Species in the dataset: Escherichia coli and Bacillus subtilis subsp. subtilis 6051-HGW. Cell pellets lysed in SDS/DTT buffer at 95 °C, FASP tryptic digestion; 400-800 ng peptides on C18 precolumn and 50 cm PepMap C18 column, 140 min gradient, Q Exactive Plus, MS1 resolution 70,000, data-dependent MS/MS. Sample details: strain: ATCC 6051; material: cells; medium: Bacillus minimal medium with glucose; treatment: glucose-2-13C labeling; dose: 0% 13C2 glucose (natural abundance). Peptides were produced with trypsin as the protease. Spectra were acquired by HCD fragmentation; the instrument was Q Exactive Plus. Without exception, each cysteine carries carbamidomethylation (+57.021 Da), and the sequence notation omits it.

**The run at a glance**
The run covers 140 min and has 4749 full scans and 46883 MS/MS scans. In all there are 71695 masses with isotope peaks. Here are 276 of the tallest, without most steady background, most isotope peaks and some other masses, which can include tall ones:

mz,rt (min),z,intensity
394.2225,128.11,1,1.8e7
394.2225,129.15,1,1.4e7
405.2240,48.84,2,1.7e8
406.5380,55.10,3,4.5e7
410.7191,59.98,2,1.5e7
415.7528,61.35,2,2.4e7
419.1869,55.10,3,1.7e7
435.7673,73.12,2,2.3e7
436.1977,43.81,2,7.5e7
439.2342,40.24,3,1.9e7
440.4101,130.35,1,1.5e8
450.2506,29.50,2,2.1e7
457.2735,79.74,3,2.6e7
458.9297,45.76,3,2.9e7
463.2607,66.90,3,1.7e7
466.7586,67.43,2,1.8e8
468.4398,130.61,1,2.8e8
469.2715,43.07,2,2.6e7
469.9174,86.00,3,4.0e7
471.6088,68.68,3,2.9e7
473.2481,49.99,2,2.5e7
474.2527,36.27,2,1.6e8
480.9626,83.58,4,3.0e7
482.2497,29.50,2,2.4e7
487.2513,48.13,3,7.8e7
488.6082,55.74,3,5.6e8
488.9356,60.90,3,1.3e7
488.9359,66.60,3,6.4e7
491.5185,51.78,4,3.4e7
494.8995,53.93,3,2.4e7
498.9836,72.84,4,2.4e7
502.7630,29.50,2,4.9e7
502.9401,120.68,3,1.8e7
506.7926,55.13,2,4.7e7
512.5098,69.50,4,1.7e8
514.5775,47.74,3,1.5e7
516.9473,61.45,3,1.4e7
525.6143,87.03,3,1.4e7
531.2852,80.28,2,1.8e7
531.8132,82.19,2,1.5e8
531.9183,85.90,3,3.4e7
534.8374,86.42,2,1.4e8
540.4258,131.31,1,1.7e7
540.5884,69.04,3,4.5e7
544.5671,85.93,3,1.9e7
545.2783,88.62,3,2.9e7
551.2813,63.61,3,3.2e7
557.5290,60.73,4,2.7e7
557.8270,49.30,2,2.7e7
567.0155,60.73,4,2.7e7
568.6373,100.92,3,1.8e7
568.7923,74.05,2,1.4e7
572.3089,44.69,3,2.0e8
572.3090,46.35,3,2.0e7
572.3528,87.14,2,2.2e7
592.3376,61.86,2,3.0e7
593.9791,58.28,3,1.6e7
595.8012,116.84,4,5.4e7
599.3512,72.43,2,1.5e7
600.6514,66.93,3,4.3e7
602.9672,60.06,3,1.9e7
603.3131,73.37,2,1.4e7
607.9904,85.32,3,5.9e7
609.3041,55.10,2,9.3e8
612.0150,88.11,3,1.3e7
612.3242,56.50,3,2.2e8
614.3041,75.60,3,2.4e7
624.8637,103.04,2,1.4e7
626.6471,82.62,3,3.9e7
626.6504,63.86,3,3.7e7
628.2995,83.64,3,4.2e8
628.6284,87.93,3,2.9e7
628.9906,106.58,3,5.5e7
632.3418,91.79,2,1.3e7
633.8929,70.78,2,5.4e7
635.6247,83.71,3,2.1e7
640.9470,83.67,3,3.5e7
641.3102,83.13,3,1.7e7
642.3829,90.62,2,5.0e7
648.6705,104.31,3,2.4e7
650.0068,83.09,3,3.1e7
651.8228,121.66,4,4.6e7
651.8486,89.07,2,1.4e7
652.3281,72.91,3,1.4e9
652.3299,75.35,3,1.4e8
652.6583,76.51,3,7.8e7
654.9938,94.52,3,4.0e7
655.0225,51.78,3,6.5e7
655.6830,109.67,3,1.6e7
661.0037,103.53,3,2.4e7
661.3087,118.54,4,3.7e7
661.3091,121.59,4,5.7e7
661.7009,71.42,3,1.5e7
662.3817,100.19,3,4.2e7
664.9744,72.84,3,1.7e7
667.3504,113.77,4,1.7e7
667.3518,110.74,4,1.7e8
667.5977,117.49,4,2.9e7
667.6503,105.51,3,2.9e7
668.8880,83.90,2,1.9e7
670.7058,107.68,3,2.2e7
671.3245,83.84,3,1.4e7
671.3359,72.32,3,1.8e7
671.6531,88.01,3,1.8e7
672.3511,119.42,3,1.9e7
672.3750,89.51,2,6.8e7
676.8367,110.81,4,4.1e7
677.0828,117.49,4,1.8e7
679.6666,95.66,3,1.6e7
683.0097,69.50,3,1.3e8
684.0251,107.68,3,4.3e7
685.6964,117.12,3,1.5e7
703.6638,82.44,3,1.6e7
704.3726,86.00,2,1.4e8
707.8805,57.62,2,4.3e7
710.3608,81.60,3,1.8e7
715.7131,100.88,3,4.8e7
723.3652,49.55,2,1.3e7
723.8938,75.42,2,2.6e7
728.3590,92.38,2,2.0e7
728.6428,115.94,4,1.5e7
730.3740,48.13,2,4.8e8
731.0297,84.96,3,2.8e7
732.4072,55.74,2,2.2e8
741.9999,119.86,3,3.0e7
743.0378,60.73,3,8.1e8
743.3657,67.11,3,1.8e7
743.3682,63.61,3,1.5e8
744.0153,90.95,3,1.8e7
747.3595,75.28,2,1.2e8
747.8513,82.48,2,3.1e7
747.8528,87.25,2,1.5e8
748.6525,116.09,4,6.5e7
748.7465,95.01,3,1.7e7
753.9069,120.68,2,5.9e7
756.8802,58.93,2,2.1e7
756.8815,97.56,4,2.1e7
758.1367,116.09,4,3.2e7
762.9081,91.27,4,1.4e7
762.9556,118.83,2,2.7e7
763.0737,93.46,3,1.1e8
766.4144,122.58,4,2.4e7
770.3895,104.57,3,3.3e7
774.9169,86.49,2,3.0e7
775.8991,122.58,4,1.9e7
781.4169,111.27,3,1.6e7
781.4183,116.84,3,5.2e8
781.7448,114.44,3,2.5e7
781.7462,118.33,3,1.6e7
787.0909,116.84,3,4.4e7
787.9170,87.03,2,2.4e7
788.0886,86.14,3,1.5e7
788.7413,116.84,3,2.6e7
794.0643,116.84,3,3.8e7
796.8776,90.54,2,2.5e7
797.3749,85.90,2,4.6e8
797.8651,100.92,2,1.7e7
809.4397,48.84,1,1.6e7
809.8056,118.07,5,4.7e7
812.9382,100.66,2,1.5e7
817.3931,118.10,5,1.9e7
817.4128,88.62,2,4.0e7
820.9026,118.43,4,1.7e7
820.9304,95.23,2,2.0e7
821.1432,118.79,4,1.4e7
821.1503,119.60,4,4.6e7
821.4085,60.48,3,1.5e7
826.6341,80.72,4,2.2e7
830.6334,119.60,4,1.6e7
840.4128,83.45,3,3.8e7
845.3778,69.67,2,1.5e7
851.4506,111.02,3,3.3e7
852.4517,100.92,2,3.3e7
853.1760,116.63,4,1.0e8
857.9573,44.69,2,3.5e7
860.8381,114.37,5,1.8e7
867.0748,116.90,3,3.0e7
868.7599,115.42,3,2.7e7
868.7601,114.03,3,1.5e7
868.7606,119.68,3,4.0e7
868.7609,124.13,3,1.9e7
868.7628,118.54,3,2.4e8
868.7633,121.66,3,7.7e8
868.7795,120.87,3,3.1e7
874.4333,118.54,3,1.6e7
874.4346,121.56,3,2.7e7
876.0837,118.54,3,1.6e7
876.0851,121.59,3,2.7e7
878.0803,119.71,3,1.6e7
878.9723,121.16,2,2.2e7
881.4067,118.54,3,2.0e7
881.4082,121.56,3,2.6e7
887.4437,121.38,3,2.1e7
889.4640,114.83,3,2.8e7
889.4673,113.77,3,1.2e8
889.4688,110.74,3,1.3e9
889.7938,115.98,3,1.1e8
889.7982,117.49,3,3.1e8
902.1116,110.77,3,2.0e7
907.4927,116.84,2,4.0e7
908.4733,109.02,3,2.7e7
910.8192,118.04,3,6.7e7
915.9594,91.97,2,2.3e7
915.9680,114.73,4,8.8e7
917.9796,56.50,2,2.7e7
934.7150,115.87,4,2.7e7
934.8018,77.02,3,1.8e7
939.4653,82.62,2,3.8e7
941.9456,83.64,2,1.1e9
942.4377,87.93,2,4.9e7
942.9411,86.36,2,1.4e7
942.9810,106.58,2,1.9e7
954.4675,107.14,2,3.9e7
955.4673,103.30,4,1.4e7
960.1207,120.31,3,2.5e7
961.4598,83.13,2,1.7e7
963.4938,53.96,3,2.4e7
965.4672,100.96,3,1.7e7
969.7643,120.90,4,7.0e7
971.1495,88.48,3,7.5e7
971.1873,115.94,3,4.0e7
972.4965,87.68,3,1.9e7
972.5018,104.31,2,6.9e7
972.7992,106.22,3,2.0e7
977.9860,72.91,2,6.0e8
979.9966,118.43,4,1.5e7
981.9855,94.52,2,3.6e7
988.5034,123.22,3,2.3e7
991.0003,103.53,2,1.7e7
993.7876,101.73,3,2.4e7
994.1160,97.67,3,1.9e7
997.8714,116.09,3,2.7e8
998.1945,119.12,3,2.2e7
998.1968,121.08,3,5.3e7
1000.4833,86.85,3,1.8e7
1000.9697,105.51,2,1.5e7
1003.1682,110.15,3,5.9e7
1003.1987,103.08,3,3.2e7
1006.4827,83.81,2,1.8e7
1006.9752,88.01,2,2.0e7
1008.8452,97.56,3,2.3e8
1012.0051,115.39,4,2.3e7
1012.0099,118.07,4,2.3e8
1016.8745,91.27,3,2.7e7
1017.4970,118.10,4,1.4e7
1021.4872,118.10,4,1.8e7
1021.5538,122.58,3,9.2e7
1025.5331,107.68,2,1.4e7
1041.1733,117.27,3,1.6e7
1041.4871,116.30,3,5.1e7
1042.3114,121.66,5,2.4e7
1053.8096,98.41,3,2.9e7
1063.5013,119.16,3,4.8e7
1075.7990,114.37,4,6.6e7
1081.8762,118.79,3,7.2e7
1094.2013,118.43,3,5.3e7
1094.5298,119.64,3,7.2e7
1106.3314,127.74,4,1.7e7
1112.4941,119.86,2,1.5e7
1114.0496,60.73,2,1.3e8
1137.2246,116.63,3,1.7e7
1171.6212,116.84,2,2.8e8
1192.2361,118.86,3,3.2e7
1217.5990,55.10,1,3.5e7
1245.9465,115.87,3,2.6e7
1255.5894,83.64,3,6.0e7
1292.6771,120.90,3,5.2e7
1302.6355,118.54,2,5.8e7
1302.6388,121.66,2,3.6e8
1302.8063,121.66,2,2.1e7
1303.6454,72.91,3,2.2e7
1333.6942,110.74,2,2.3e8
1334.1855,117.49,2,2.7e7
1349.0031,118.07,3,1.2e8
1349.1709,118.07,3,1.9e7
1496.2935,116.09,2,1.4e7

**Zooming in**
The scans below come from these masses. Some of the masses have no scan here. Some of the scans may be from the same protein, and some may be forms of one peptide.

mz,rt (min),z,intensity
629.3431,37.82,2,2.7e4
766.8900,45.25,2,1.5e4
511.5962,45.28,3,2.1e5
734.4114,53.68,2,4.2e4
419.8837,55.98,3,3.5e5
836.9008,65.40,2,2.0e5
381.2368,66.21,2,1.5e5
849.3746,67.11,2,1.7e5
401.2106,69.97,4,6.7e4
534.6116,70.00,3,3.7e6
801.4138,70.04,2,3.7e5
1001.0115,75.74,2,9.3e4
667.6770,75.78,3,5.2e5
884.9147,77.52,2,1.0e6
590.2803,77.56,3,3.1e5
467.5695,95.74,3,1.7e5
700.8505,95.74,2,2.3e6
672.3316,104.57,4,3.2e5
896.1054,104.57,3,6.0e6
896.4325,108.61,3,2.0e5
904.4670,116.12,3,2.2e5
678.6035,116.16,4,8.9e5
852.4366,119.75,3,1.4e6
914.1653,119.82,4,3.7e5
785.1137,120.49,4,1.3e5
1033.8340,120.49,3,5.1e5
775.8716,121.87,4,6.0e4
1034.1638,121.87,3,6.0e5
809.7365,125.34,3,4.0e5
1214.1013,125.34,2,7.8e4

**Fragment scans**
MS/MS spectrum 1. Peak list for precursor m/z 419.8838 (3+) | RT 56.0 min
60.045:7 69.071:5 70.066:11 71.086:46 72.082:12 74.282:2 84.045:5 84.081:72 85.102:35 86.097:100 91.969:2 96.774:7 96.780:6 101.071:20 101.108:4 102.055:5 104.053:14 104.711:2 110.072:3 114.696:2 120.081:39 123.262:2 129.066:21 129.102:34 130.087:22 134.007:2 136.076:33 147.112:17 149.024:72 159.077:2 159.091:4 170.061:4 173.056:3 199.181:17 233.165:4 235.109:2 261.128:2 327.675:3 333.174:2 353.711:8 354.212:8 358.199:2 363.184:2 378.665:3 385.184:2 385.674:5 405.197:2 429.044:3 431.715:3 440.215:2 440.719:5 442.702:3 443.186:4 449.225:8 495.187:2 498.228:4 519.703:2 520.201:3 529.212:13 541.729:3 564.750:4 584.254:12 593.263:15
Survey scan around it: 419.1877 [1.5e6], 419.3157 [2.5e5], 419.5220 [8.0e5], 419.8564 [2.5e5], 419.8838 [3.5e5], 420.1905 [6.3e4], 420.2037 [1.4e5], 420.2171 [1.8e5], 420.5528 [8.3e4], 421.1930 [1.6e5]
Peptide: IIFDDYKESK (45%)
Protein: Immunity protein WapI (wapI, Q07836), if the peptide is right
Fragment matches: 60.05 imm S | 84.05 imm E-H2O | 84.08 imm K-NH3 | 86.10 imm L/I | 101.11 imm K | 102.06 imm E | 120.08 imm F | 129.10 y1-H2O | 130.09 y1-NH3 | 136.08 imm Y | 147.11 y1 | 199.18 a2 | 327.68 y5 2+ | 363.18 y3 | 385.18 y6 2+ | 442.70 y7 2+

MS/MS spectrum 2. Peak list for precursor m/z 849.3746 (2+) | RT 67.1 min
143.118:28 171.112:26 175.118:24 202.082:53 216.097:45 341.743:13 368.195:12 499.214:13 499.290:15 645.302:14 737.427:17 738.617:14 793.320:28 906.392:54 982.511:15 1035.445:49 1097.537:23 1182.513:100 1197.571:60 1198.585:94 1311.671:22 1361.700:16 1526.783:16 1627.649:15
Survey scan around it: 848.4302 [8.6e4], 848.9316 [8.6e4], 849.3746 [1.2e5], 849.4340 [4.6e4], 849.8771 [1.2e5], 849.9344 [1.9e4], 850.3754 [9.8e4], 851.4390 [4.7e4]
Peptide: SNSNLFEINCNEEK (90%)
Protein: Immunity protein WapI (wapI, Q07836)
Fragment matches: 202.08 b2 | 499.21 b5-NH3 | 645.30 b6-H2O | 793.32 y6 | 906.39 y7 | 1035.45 y8 | 1182.51 y9

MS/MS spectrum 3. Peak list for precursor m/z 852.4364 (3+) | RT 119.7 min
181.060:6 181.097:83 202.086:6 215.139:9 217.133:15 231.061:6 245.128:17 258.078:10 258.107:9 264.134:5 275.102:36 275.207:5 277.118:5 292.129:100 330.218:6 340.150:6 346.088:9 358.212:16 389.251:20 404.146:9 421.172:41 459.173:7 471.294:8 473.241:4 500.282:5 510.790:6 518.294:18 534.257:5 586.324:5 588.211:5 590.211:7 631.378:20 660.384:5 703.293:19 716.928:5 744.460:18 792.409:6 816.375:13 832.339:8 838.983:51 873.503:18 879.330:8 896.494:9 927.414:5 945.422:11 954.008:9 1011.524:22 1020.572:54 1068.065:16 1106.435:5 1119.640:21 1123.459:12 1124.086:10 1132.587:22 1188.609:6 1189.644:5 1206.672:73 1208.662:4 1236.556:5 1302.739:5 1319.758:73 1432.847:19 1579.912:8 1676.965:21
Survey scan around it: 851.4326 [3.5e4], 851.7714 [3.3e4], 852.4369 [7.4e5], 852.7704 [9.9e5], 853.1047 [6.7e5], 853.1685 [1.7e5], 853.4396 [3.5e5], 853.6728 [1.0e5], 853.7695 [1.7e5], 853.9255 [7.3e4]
Peptide: YQELDDDPFILSVFELLENKK (99%)
Protein: Immunity protein WapI (wapI, Q07836)
Fragment matches: 217.13 int(PF-CO) | 231.06 int(DD) | 245.13 int(PF) | 258.11 int(QE) | 264.13 a2 | 275.10 b2-NH3 | 275.21 y2 | 277.12 int(FE) | 292.13 b2 | 346.09 int(DDD) | 358.21 int(PFI) | 389.25 y3 | 404.15 b3-NH3 | 421.17 b3 | 459.17 int(LDDD) | 471.29 int(PFIL) | 473.24 int(DPFI) | 500.28 y4-H2O | 510.79 y8 2+ | 518.29 y4 | 534.26 b4 | 631.38 y5 | 660.38 y11 2+ | 716.93 y12 2+ | 744.46 y6 | 838.98 y14 2+ | 873.50 y7 | 879.33 b7 | 896.49 y15 2+ | 954.01 y16 2+ | 1011.52 y17 2+ | 1020.57 y8 | 1068.07 y18 2+ | 1106.44 b9-NH3 | 1119.64 y9 | 1123.46 b9 | 1124.09 y19-NH3 2+ | 1132.59 y19 2+ | 1189.64 y10-NH3 | 1206.67 y10 | 1302.74 y11-NH3 | 1319.76 y11 | 1432.85 y12 | 1579.91 y13 | 1676.97 y14

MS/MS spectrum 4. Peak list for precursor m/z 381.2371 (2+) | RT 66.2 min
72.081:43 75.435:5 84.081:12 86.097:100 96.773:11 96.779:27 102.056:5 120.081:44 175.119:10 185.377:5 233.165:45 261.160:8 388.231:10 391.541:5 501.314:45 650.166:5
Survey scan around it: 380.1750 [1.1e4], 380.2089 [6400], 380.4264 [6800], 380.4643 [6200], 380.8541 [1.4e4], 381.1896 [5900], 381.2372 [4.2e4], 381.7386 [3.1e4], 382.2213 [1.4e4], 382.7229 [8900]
Peptide: unassigned

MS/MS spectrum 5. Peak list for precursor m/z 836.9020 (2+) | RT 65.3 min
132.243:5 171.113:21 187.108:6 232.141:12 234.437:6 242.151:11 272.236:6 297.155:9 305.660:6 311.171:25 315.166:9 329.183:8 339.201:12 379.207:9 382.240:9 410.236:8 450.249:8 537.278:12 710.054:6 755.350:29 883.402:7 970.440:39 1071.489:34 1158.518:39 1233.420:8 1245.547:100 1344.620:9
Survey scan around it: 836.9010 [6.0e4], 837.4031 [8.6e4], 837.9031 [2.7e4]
Peptide: LGASVSSTSQSMSAFGR (99%)
Protein: Phage shock protein A homolog (ydjF, P54617)
Fragment matches: 171.11 b2 | 187.11 int(SV) | 232.14 y2 | 242.15 b3 | 311.17 b4-H2O | 315.17 int(GASV) | 329.18 b4 | 379.21 y3 | 410.24 b5-H2O | 450.25 y4 | 537.28 y5 | 755.35 y7 | 883.40 y8 | 970.44 y9 | 1071.49 y10 | 1158.52 y11 | 1245.55 y12 | 1344.62 y13

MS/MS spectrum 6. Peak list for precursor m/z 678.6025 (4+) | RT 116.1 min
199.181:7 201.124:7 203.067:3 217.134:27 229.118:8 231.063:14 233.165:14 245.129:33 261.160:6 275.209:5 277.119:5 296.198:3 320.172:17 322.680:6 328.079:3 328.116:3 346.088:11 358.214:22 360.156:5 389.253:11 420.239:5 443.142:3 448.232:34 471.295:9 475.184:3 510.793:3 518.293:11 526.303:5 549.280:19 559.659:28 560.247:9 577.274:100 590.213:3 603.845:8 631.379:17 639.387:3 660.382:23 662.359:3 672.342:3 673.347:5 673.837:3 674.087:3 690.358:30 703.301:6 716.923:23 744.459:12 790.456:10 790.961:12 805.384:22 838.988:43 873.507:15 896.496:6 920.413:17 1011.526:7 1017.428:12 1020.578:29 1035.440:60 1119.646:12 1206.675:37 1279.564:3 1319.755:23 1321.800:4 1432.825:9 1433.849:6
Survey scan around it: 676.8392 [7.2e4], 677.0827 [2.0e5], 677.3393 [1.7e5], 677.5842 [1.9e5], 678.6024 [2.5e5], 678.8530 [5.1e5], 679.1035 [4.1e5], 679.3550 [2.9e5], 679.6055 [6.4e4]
Relative to scan 3, this peptide measures about 156.09 Da heavier. The peaks in common include that scan's y9, y10, y11, y11 2+, y12 2+, y14 2+, y15 2+ and y17 2+. Shifted by that mass: that scan's b2 to 448.23 (b3 here), b3 to 577.27 (b4 here), b4 to 690.36 (b5 here), b7 to 1035.44 (b8 here), b9 to 1279.56 (b10 here).
Peptide: RYQELDDDPFILSVFELLENKK (99%)
Protein: Immunity protein WapI (wapI, Q07836)
Fragment matches: 201.12 int(LS) | 203.07 int(DD-CO) | 217.13 int(PF-CO) | 229.12 int(LD) | 231.06 int(DD) | 233.17 int(FI-CO) | 245.13 int(PF) | 261.16 int(FI) | 275.21 y2 | 277.12 int(FE) | 320.17 b2 | 328.12 int(DDP) | 346.09 int(DDD) | 358.21 int(PFI) | 360.16 int(DPF) | 389.25 y3 | 420.24 a3 | 443.14 int(DDDP) | 448.23 b3 | 471.30 int(PFIL) | 475.18 int(DDPF) | 510.79 y8 2+ | 518.29 y4 | 549.28 a4 | 559.66 y14 3+ | 560.25 b4-NH3 | 577.27 b4 | 603.85 y10 2+ | 631.38 y5 | 660.38 y11 2+ | 662.36 a5 | 672.34 b5-H2O | 690.36 b5 | 716.92 y12 2+ | 744.46 y6 | 790.46 y13 2+ | 790.96 y13 2+ iso1 | 805.38 b6 | 838.99 y14 2+ | 873.51 y7 | 896.50 y15 2+ | 920.41 b7 | 1011.53 y17 2+ | 1017.43 b8-H2O | 1020.58 y8 | 1035.44 b8 | 1119.65 y9 | 1206.68 y10 | 1279.56 b10 | 1319.76 y11

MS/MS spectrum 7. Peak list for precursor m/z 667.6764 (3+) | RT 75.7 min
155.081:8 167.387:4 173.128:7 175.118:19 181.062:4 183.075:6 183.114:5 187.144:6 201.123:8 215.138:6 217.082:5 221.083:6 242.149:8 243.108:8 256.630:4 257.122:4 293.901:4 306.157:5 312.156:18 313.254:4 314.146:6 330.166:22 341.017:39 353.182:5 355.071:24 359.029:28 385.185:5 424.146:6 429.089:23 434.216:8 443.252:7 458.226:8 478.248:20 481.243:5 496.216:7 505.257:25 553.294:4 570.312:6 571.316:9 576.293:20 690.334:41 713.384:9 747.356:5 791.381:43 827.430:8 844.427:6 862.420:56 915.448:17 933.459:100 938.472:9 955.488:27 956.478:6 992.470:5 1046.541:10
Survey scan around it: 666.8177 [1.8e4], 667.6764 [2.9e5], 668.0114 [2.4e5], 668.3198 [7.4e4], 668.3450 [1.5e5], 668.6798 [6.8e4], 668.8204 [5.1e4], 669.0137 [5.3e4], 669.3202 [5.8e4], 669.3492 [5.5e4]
Peptide: LSELQAANQIAATNAAQMR (99%)
Protein: Phage shock protein A homolog (ydjF, P54617)
Fragment matches: 173.13 a2 | 175.12 y1 | 183.11 b2-H2O | 201.12 b2 | 217.08 int(SE) | 242.15 int(LQ) | 243.11 int(NQ) | 257.12 int(AAN) | 306.16 y2 | 312.16 b3-H2O | 314.15 int(ANQ) | 330.17 b3 | 385.19 int(QAAN) | 434.22 y3 | 443.25 b4 | 458.23 y9-H2O 2+ | 505.26 y4 | 553.29 b5-H2O | 571.32 b5 | 576.29 y5 | 690.33 y6 | 713.38 b7 | 791.38 y7 | 827.43 b8 | 862.42 y8 | 915.45 y9-H2O | 933.46 y9 | 938.47 b9-NH3 | 955.49 b9 | 1046.54 y10

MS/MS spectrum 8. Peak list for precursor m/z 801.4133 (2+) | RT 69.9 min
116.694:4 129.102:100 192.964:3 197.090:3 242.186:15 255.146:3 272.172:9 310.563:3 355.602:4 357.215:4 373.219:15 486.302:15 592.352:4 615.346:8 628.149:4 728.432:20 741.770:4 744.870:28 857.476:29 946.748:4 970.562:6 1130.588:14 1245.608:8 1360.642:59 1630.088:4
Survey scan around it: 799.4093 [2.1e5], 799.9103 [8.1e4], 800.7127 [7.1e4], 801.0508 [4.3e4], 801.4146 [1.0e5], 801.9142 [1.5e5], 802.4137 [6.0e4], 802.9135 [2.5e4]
Peptide: IKDDCIELELTPR (90%) / IKDDCLELELTPR (10%)
Leucine and isoleucine cannot be told apart here.
Protein: Immunity protein WapI (wapI, Q07836)
Fragment matches for the first candidate: 242.19 b2 | 255.15 y2-NH3 | 272.17 y2 | 357.22 b3 | 373.22 y3 | 486.30 y4 | 615.35 y5 | 728.43 y6 | 744.87 y12 2+ | 857.48 y7 | 970.56 y8 | 1130.59 y9 | 1245.61 y10 | 1360.64 y11

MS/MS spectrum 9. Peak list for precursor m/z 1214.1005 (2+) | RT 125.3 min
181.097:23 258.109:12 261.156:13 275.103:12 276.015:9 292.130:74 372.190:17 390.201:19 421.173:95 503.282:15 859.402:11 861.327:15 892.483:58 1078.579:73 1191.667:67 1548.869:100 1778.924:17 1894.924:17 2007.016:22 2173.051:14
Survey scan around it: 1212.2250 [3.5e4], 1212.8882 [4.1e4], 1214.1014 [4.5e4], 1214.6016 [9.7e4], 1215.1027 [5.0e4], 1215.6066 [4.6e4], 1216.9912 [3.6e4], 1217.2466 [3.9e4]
Compared with scan 3, the neutral mass is about 128.10 Da lighter. Recurring here: scan 3's b2 and b3. Moved by the same mass: that scan's y3 to 261.16 (y2 here), y4 to 390.20 (y3 here), y5 to 503.28 (y4 here), y8 to 892.48 (y7 here), y10 to 1078.58 (y9 here).
Peptide: YQELDDDPFILSVFELLENK (99%)
Protein: Immunity protein WapI (wapI, Q07836)
Fragment matches: 258.11 int(QE) | 261.16 y2 | 275.10 b2-NH3 | 292.13 b2 | 372.19 y3-H2O | 390.20 y3 | 421.17 b3 | 503.28 y4 | 861.33 b7-H2O | 892.48 y7 | 1078.58 y9 | 1191.67 y10 | 1548.87 y13 | 1778.92 y15

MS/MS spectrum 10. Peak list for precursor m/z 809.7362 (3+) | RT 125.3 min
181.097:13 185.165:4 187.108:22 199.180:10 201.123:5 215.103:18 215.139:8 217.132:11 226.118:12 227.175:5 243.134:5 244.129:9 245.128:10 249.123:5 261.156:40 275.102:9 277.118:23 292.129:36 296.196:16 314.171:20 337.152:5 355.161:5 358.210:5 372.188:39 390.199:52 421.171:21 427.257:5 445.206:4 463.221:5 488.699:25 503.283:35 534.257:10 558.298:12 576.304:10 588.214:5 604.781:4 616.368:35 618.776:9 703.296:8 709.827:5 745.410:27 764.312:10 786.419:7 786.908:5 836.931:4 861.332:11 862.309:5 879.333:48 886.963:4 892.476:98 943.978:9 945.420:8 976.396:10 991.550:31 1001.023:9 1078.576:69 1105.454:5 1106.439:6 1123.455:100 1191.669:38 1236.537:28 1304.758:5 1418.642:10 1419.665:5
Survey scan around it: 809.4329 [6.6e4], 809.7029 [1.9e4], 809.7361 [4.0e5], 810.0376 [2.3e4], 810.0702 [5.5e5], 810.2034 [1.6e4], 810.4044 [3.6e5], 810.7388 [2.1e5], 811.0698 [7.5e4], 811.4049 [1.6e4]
Same neutral mass as scan 9, in a different charge state and at about the same time. Shared peaks include that scan's b2, b3, y2, y3, y4, y7, y9 and y10.
Peptide: YQELDDDPFILSVFELLENK (99%)
Protein: Immunity protein WapI (wapI, Q07836)
Fragment matches: 187.11 int(SV) | 199.18 int(IL-CO) | 201.12 int(LS) | 215.14 int(EL-CO) | 217.13 int(PF-CO) | 227.18 int(IL) | 243.13 int(EL) | 244.13 y2-NH3 | 245.13 int(PF) | 249.12 int(FE-CO) | 261.16 y2 | 275.10 b2-NH3 | 277.12 int(FE) | 292.13 b2 | 358.21 int(PFI) | 372.19 y3-H2O | 390.20 y3 | 421.17 b3 | 463.22 int(SVFE) | 503.28 y4 | 534.26 b4 | 616.37 y5 | 745.41 y6 | 764.31 b6 | 861.33 b7-H2O | 862.31 b7-NH3 | 879.33 b7 | 892.48 y7 | 976.40 b8 | 991.55 y8 | 1078.58 y9 | 1105.45 b9-H2O | 1106.44 b9-NH3 | 1123.46 b9 | 1191.67 y10 | 1236.54 b10 | 1304.76 y11 | 1418.64 b12-H2O

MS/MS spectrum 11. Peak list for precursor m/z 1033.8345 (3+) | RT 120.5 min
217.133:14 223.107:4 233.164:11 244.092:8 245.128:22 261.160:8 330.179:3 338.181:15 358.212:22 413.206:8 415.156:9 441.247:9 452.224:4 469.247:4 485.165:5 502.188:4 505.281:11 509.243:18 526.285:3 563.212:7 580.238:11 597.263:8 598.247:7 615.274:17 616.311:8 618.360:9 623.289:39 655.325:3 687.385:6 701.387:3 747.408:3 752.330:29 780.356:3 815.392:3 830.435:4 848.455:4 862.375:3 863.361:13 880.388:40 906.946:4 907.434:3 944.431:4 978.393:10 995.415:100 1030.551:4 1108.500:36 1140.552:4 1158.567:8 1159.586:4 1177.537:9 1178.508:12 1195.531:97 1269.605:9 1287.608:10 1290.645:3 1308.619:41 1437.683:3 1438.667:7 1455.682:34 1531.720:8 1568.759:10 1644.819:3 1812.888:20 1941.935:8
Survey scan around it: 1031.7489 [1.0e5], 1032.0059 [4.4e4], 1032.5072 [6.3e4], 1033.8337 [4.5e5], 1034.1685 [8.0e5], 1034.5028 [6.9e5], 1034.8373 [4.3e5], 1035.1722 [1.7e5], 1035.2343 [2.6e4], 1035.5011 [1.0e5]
Peptide: GNQDSISLETIEPFLFLSIDQENGNYR (99%)
Protein: Immunity protein WapI (wapI, Q07836)
Fragment matches: 217.13 int(PF-CO) | 233.16 int(FL-CO) | 244.09 int(QD) | 245.13 int(PF) | 261.16 int(FL) | 338.18 y2 | 358.21 int(PFL) | 415.16 b4 | 452.22 y3 | 485.17 b5-NH3 | 502.19 b5 | 505.28 int(PFLF) | 509.24 y4 | 597.26 b6-H2O | 598.25 b6-NH3 | 615.27 b6 | 618.36 int(PFLFL) | 623.29 y5 | 752.33 y6 | 815.39 b8 | 862.38 y7-H2O | 863.36 y7-NH3 | 880.39 y7 | 906.95 y15 2+ | 944.43 b9 | 978.39 y8-NH3 | 995.42 y8 | 1108.50 y9 | 1140.55 b11-H2O | 1158.57 b11 | 1178.51 y10-NH3 | 1195.53 y10 | 1287.61 b12 | 1290.65 y22-H2O 2+ | 1308.62 y11 | 1437.68 y12-H2O | 1438.67 y12-NH3 | 1455.68 y12 | 1531.72 b14 | 1568.76 y13 | 1644.82 b15 | 1812.89 y15 | 1941.94 y16

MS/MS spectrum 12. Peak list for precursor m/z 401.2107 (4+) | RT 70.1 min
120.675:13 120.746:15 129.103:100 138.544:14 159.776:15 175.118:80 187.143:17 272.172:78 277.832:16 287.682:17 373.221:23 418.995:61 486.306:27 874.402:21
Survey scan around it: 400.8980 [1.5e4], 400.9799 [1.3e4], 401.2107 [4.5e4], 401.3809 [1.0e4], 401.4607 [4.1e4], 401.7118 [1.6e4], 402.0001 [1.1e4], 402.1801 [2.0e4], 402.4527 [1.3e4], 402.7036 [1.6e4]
Same neutral mass as scan 8, in a different charge state and at about the same time. The peaks in common include that scan's y2, y3 and y4.
Peptide: IKDDCIELELTPR (80%) / IKDDCLELELTPR (5%)
Leucine and isoleucine cannot be told apart here.
Protein: Immunity protein WapI (wapI, Q07836)
Fragment matches for the first candidate: 175.12 y1 | 272.17 y2 | 373.22 y3 | 486.31 y4 | 874.40 b7

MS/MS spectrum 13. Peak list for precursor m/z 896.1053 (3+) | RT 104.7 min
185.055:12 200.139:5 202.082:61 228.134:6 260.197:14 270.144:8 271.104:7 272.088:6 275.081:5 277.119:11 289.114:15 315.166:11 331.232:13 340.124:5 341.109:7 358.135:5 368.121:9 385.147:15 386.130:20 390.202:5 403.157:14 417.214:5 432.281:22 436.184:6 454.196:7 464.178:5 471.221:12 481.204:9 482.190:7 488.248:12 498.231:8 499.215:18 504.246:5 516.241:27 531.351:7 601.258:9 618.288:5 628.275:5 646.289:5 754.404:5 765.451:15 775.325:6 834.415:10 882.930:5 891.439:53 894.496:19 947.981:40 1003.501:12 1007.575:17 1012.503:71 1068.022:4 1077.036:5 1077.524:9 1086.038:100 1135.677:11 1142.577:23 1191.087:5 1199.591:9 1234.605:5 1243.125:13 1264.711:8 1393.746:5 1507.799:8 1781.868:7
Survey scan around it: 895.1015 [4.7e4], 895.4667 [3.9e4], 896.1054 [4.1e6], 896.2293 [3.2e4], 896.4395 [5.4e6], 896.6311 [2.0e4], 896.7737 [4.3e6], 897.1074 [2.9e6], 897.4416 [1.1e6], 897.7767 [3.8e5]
Peptide: SNSNLFEINCNEEKLESFVTALK (99%)
Protein: Immunity protein WapI (wapI, Q07836)
Fragment matches: 185.06 b2-NH3 | 200.14 int(NL-CO) | 202.08 b2 | 228.13 int(NL) | 260.20 y2 | 271.10 b3-H2O | 272.09 b3-NH3 | 275.08 int(NC) | 277.12 int(FE) | 289.11 b3 | 315.17 int(SNL) | 331.23 y3 | 385.15 b4-H2O | 386.13 b4-NH3 | 390.20 int(LFE) | 403.16 b4 | 432.28 y4 | 488.25 a5 | 498.23 b5-H2O | 499.22 b5-NH3 | 504.25 int(NLFE) | 516.24 b5 | 531.35 y5 | 646.29 b6-NH3 | 754.40 y13 2+ | 765.45 y7 | 775.33 b7-NH3 | 834.42 y14 2+ | 882.93 y15-NH3 2+ | 891.44 y15 2+ | 894.50 y8 | 947.98 y16 2+ | 1003.50 y17-H2O 2+ | 1007.58 y9 | 1012.50 y17 2+ | 1077.04 y18-H2O 2+ | 1077.52 y18-NH3 2+ | 1086.04 y18 2+ | 1135.68 y10 | 1142.58 y19 2+ | 1191.09 y20-NH3 2+ | 1199.59 y20 2+ | 1234.61 y21-NH3 2+ | 1243.13 y21 2+ | 1264.71 y11 | 1393.75 y12 | 1507.80 y13 | 1781.87 y15

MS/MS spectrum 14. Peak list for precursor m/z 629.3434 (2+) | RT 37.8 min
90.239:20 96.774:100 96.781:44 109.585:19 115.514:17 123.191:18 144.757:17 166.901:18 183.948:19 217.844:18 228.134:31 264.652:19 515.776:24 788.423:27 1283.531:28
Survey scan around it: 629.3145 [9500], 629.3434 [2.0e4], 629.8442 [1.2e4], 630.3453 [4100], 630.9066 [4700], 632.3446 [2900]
Peptide: LNLENTKNPSK (60%)
Protein: Immunity protein WapI (wapI, Q07836), if the peptide is right
Fragment matches: 228.13 b2 | 515.78 y9 2+ | 788.42 y7

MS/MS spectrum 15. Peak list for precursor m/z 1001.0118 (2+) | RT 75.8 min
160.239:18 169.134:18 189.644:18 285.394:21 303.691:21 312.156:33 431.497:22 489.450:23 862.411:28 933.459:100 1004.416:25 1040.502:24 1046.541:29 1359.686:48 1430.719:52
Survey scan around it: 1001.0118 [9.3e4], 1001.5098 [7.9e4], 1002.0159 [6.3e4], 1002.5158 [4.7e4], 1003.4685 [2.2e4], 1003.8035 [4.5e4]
The same neutral mass as scan 7, in a different charge state and at about the same time. The peaks in common include scan 7's y8, y9 and y10.
Peptide: LSELQAANQIAATNAAQMR (90%)
Protein: Phage shock protein A homolog (ydjF, P54617)
Fragment matches: 312.16 b3-H2O | 862.41 y8 | 933.46 y9 | 1046.54 y10 | 1359.69 y13 | 1430.72 y14

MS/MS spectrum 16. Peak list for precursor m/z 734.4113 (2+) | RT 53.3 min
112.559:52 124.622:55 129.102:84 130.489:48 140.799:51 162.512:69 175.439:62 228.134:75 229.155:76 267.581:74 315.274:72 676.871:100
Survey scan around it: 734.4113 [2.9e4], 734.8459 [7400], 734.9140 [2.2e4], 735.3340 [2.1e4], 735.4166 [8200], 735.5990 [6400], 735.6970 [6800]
Peptide: LNLENTKNPSKLP (50%)
Protein: Immunity protein WapI (wapI, Q07836), if the peptide is right
Fragment matches: 228.13 b2 | 229.16 y2 | 676.87 b12 2+

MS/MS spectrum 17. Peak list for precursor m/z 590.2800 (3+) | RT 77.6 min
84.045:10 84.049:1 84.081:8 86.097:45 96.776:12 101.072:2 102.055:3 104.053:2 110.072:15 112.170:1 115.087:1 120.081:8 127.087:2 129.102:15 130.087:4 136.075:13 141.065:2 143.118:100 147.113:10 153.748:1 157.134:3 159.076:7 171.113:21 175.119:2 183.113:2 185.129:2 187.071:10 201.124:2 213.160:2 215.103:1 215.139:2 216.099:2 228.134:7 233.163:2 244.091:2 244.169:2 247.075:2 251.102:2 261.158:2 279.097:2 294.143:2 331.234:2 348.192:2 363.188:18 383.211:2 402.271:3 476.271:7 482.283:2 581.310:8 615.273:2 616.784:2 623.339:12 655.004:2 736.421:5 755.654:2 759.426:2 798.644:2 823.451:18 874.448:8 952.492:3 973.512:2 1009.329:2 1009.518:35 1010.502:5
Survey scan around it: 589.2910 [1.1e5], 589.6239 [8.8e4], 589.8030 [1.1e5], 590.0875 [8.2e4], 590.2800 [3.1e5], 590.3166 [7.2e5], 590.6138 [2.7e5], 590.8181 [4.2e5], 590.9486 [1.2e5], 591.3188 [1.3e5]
Peptide: YDTGGSSQVDDELAALK (90%)
Protein: Phage shock protein A homolog (ydjF, P54617)
Fragment matches: 84.05 imm E-H2O | 84.08 imm K-NH3 | 86.10 imm L/I | 101.07 imm Q | 102.06 imm E | 129.10 y1-H2O | 130.09 y1-NH3 | 136.08 imm Y | 147.11 y1 | 251.10 a2 | 279.10 b2 | 331.23 y3 | 402.27 y4 | 759.43 y7 | 874.45 y8 | 973.51 y9
Looks chimeric with: GIGESLFISEK [z=2] - 171.11 b2 | 228.13 b3 | 363.19 y3 | 476.27 y4 | 623.34 y5 | 736.42 y6 | 823.45 y7 | 952.49 y8 | 1009.52 y9

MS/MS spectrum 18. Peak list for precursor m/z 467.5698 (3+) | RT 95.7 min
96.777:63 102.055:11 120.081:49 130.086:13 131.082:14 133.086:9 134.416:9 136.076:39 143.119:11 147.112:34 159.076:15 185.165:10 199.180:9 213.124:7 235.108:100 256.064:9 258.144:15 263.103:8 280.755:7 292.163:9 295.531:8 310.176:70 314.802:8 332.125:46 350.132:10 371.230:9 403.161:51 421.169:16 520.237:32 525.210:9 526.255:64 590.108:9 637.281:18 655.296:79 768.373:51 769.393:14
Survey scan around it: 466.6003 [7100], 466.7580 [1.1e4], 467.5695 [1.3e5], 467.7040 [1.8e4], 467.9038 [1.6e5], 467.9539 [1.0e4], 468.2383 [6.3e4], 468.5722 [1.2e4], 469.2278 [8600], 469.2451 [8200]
Peptide: DFSAVLLESEYK (99%)
Protein: Immunity protein WapI (wapI, Q07836)
Fragment matches: 102.06 imm E | 120.08 imm F | 130.09 y1-NH3 | 131.08 int(SA-CO) | 136.08 imm Y | 147.11 y1 | 159.08 int(SA) | 235.11 a2 | 258.14 int(SAV) | 263.10 b2 | 292.16 y2-H2O | 310.18 y2 | 332.13 b3-H2O | 350.13 b3 | 371.23 int(SAVL) | 403.16 b4-H2O | 421.17 b4 | 520.24 b5 | 526.26 y4 | 637.28 y5-H2O | 655.30 y5 | 768.37 y6

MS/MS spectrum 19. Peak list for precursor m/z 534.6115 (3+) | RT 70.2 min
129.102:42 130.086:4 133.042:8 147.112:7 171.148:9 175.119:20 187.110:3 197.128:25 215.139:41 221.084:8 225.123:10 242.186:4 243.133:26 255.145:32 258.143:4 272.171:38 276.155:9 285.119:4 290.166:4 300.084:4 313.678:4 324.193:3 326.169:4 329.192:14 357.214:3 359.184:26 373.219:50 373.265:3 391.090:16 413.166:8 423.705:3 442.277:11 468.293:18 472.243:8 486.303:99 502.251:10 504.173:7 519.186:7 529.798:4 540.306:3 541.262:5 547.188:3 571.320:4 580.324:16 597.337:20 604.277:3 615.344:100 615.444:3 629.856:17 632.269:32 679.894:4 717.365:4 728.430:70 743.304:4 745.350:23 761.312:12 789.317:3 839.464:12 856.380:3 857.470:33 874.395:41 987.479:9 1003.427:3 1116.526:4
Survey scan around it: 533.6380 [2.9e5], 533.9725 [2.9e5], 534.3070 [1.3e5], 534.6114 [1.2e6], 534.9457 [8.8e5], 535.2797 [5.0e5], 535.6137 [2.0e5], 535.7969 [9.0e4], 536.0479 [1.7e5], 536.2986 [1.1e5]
Same neutral mass as scan 8, at another charge and at about the same time. Shared peaks include that scan's b2, b3, y2, y3, y4, y5, y6 and y7.
Peptide: IKDDCIELELTPR (90%) / IKDDCLELELTPR (10%)
Leucine and isoleucine cannot be told apart here.
Protein: Immunity protein WapI (wapI, Q07836)
Fragment matches for the first candidate: 133.04 imm C(cam) | 175.12 y1 | 187.11 y3 2+ | 197.13 int(LT-H2O) | 215.14 int(LT) | 225.12 int(IE-H2O) | 242.19 b2 | 243.13 int(IE) | 255.15 y2-NH3 | 272.17 y2 | 357.21 b3 | 373.22 y3 | 391.09 int(DDC) | 468.29 y4-H2O | 472.24 b4 | 486.30 y4 | 504.17 int(DDCI) | 519.19 int(KDDC) | 597.34 y5-H2O | 604.28 a5 | 615.34 y5 | 632.27 b5 | 728.43 y6 | 745.35 b6 | 839.46 y7-H2O | 856.38 b7-H2O | 857.47 y7 | 874.40 b7 | 987.48 b8 | 1116.53 b9

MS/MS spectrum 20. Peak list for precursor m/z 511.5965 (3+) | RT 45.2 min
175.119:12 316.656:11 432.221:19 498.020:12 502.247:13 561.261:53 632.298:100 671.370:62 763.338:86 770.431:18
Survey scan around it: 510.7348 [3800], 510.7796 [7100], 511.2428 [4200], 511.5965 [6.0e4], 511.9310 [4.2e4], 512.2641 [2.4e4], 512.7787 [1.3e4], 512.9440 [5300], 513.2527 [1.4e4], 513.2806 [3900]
Peptide: VKAETAAVMAEEQR (90%)
Protein: Phage shock protein A homolog (ydjF, P54617)
Fragment matches: 175.12 y1 | 316.66 y5 2+ | 432.22 y3 | 561.26 y4 | 632.30 y5 | 671.37 b7 | 763.34 y6 | 770.43 b8

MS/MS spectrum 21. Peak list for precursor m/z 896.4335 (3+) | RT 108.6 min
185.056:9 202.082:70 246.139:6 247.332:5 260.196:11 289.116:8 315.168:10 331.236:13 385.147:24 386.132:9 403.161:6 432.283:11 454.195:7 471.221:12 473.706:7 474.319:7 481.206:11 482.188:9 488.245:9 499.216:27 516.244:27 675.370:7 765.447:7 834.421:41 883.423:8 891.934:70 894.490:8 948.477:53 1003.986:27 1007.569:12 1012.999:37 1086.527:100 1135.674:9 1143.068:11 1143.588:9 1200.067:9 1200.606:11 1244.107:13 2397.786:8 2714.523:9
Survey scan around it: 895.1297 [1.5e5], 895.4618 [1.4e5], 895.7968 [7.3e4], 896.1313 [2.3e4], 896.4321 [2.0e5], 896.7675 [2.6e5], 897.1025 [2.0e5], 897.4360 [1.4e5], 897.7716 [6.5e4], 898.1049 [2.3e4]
Against scan 13, the neutral mass is about 0.98 Da heavier. The peaks in common include that scan's y2, y3, y4, y7, y8, y9, y10 and y14 2+. Moved by the same mass, divided by the ion's charge: scan 13's y15 2+ to 891.93, y16 2+ to 948.48, y17 2+ to 1013.00, y18 2+ to 1086.53, y19 2+ to 1143.07.
Peptide: SNSNLFEIN[+0.9840]CNEEKLESFVTALK (90%) / SNSNLFEINCN[+0.9840]EEKLESFVTALK (5%)
The site of the modification is ambiguous.
Protein: Immunity protein WapI (wapI, Q07836)
Fragment matches for the first candidate: 185.06 b2-NH3 | 202.08 b2 | 260.20 y2 | 289.12 b3 | 315.17 int(SNL) | 331.24 y3 | 385.15 b4-H2O | 386.13 b4-NH3 | 403.16 b4 | 432.28 y4 | 488.25 a5 | 499.22 b5-NH3 | 516.24 b5 | 765.45 y7 | 834.42 y14 2+ | 883.42 y15-NH3 2+ | 891.93 y15 2+ | 894.49 y8 | 948.48 y16 2+ | 1003.99 y17-H2O 2+ | 1007.57 y9 | 1013.00 y17 2+ | 1086.53 y18 2+ | 1135.67 y10 | 1143.07 y19 2+

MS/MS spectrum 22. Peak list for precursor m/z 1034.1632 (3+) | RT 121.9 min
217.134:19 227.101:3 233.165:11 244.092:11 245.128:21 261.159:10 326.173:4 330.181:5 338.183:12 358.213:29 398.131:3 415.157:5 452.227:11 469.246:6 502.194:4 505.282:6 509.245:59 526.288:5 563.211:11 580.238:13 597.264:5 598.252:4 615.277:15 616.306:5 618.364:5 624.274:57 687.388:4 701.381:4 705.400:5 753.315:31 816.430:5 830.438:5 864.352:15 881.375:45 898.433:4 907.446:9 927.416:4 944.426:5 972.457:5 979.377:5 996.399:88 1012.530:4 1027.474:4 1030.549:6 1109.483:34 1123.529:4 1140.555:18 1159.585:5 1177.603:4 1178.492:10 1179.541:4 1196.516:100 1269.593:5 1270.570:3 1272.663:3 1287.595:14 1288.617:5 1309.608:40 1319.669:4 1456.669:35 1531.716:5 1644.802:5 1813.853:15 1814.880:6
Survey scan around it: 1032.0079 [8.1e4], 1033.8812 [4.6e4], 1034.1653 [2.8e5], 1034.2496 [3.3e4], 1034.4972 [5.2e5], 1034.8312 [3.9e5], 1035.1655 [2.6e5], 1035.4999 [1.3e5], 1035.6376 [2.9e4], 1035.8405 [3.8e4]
Relative to scan 11, the neutral mass is about 0.99 Da heavier. The peaks in common include scan 11's b6, b9, b12, b14, b15, y2, y3 and y4. Moved by the same mass: scan 11's y5 to 624.27, y6 to 753.32, y7 to 881.38, y8 to 996.40, y9 to 1109.48.
Peptide: GNQDSISLETIEPFLFLSIDQEN[+0.9840]GNYR (99%)
Protein: Immunity protein WapI (wapI, Q07836)
Fragment matches: 217.13 int(PF-CO) | 227.10 int(EP) | 233.17 int(FL-CO) | 244.09 int(QD) | 245.13 int(PF) | 261.16 int(FL) | 338.18 y2 | 358.21 int(PFL) | 398.13 b4-NH3 | 415.16 b4 | 452.23 y3 | 502.19 b5 | 505.28 int(PFLF) | 509.25 y4 | 597.26 b6-H2O | 598.25 b6-NH3 | 615.28 b6 | 618.36 int(PFLFL) | 624.27 y5 | 705.40 int(PFLFLS) | 753.32 y6 | 864.35 y7-NH3 | 881.38 y7 | 898.43 y15-H2O 2+ | 907.45 y15 2+ | 927.42 b9-NH3 | 944.43 b9 | 979.38 y8-NH3 | 996.40 y8 | 1027.47 b10-H2O | 1109.48 y9 | 1140.56 b11-H2O | 1178.49 y10-H2O | 1196.52 y10 | 1269.59 b12-H2O | 1270.57 b12-NH3 | 1287.60 b12 | 1309.61 y11 | 1456.67 y12 | 1531.72 b14 | 1644.80 b15 | 1813.85 y15

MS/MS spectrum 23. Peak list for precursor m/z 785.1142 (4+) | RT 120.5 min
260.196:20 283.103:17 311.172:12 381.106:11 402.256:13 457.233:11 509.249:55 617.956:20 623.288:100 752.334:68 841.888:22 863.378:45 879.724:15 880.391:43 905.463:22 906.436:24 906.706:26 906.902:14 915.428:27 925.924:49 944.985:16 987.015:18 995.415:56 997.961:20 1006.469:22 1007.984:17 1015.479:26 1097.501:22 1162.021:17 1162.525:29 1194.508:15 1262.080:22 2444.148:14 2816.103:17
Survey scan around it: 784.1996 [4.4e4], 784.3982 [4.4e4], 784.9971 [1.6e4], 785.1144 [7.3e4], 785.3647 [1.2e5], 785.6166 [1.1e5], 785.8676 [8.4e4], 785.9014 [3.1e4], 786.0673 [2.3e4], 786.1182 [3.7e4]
Peptide: GNQDSISLETIEPFLFLSIDQENGNYR and a calcium ion in place of two protons (+37.947 Da), position not fixed by the fragments (40%)
Protein: Immunity protein WapI (wapI, Q07836), if the peptide is right
Fragment matches: 283.10 b3-NH3 | 509.25 y4 | 623.29 y5 | 752.33 y6 | 863.38 y7-NH3 | 880.39 y7 | 995.42 y8 | 1097.50 y18 2+ | 1162.02 y19 2+ | 1162.53 y19 2+ iso1 | 1262.08 y21 2+

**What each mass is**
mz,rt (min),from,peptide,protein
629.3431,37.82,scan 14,LNLENTKNPSK (uncertain),"wapI, if the peptide is right"
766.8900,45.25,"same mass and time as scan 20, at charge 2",VKAETAAVMAEEQR,ydjF
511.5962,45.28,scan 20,VKAETAAVMAEEQR,ydjF
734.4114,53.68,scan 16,LNLENTKNPSKLP (only a guess),"wapI, if the peptide is right"
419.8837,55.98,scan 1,IIFDDYKESK (only a guess),"wapI, if the peptide is right"
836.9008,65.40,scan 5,LGASVSSTSQSMSAFGR,ydjF
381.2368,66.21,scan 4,unknown,-
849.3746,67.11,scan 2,SNSNLFEINCNEEK,wapI
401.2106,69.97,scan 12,IKDDCIELELTPR (I or L uncertain),wapI
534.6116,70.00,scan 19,IKDDCIELELTPR,wapI
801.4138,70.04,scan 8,IKDDCIELELTPR,wapI
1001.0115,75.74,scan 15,LSELQAANQIAATNAAQMR,ydjF
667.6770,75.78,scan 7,LSELQAANQIAATNAAQMR,ydjF
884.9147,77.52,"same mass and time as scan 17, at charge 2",YDTGGSSQVDDELAALK,ydjF
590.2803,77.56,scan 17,YDTGGSSQVDDELAALK,ydjF
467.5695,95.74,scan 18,DFSAVLLESEYK,wapI
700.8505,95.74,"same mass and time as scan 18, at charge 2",DFSAVLLESEYK,wapI
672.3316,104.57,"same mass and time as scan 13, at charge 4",SNSNLFEINCNEEKLESFVTALK,wapI
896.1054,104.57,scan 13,SNSNLFEINCNEEKLESFVTALK,wapI
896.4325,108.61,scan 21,SNSNLFEIN[+0.9840]CNEEKLESFVTALK (site uncertain),wapI
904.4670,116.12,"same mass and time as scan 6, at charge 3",RYQELDDDPFILSVFELLENKK,wapI
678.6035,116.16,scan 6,RYQELDDDPFILSVFELLENKK,wapI
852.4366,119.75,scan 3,YQELDDDPFILSVFELLENKK,wapI
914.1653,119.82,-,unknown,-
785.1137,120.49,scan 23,"GNQDSISLETIEPFLFLSIDQENGNYR plus a calcium ion in place of two protons (+37.947 Da), site not determined (only a guess)","wapI, if the peptide is right"
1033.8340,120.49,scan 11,GNQDSISLETIEPFLFLSIDQENGNYR,wapI
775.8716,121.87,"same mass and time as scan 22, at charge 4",GNQDSISLETIEPFLFLSIDQEN[+0.9840]GNYR,wapI
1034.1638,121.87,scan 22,GNQDSISLETIEPFLFLSIDQEN[+0.9840]GNYR,wapI
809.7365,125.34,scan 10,YQELDDDPFILSVFELLENK,wapI
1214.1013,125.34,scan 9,YQELDDDPFILSVFELLENK,wapI

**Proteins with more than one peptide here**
- Scans 2, 3, 6, 8, 9, 10, 11, 12, 13, 18, 19, 21 and 22: 8 peptides of Immunity protein WapI (wapI, Q07836). These scans cover residues 4-38, 43-54, 66-92 and 107-129 of its 142 residues. Scans 1, 14, 16 and 23 may belong here too.
- Scans 5, 7, 15, 17 and 20: 4 peptides of Phage shock protein A homolog (ydjF, P54617). These scans cover residues 43-56, 101-119, 155-171 and 204-220 of its 227 residues.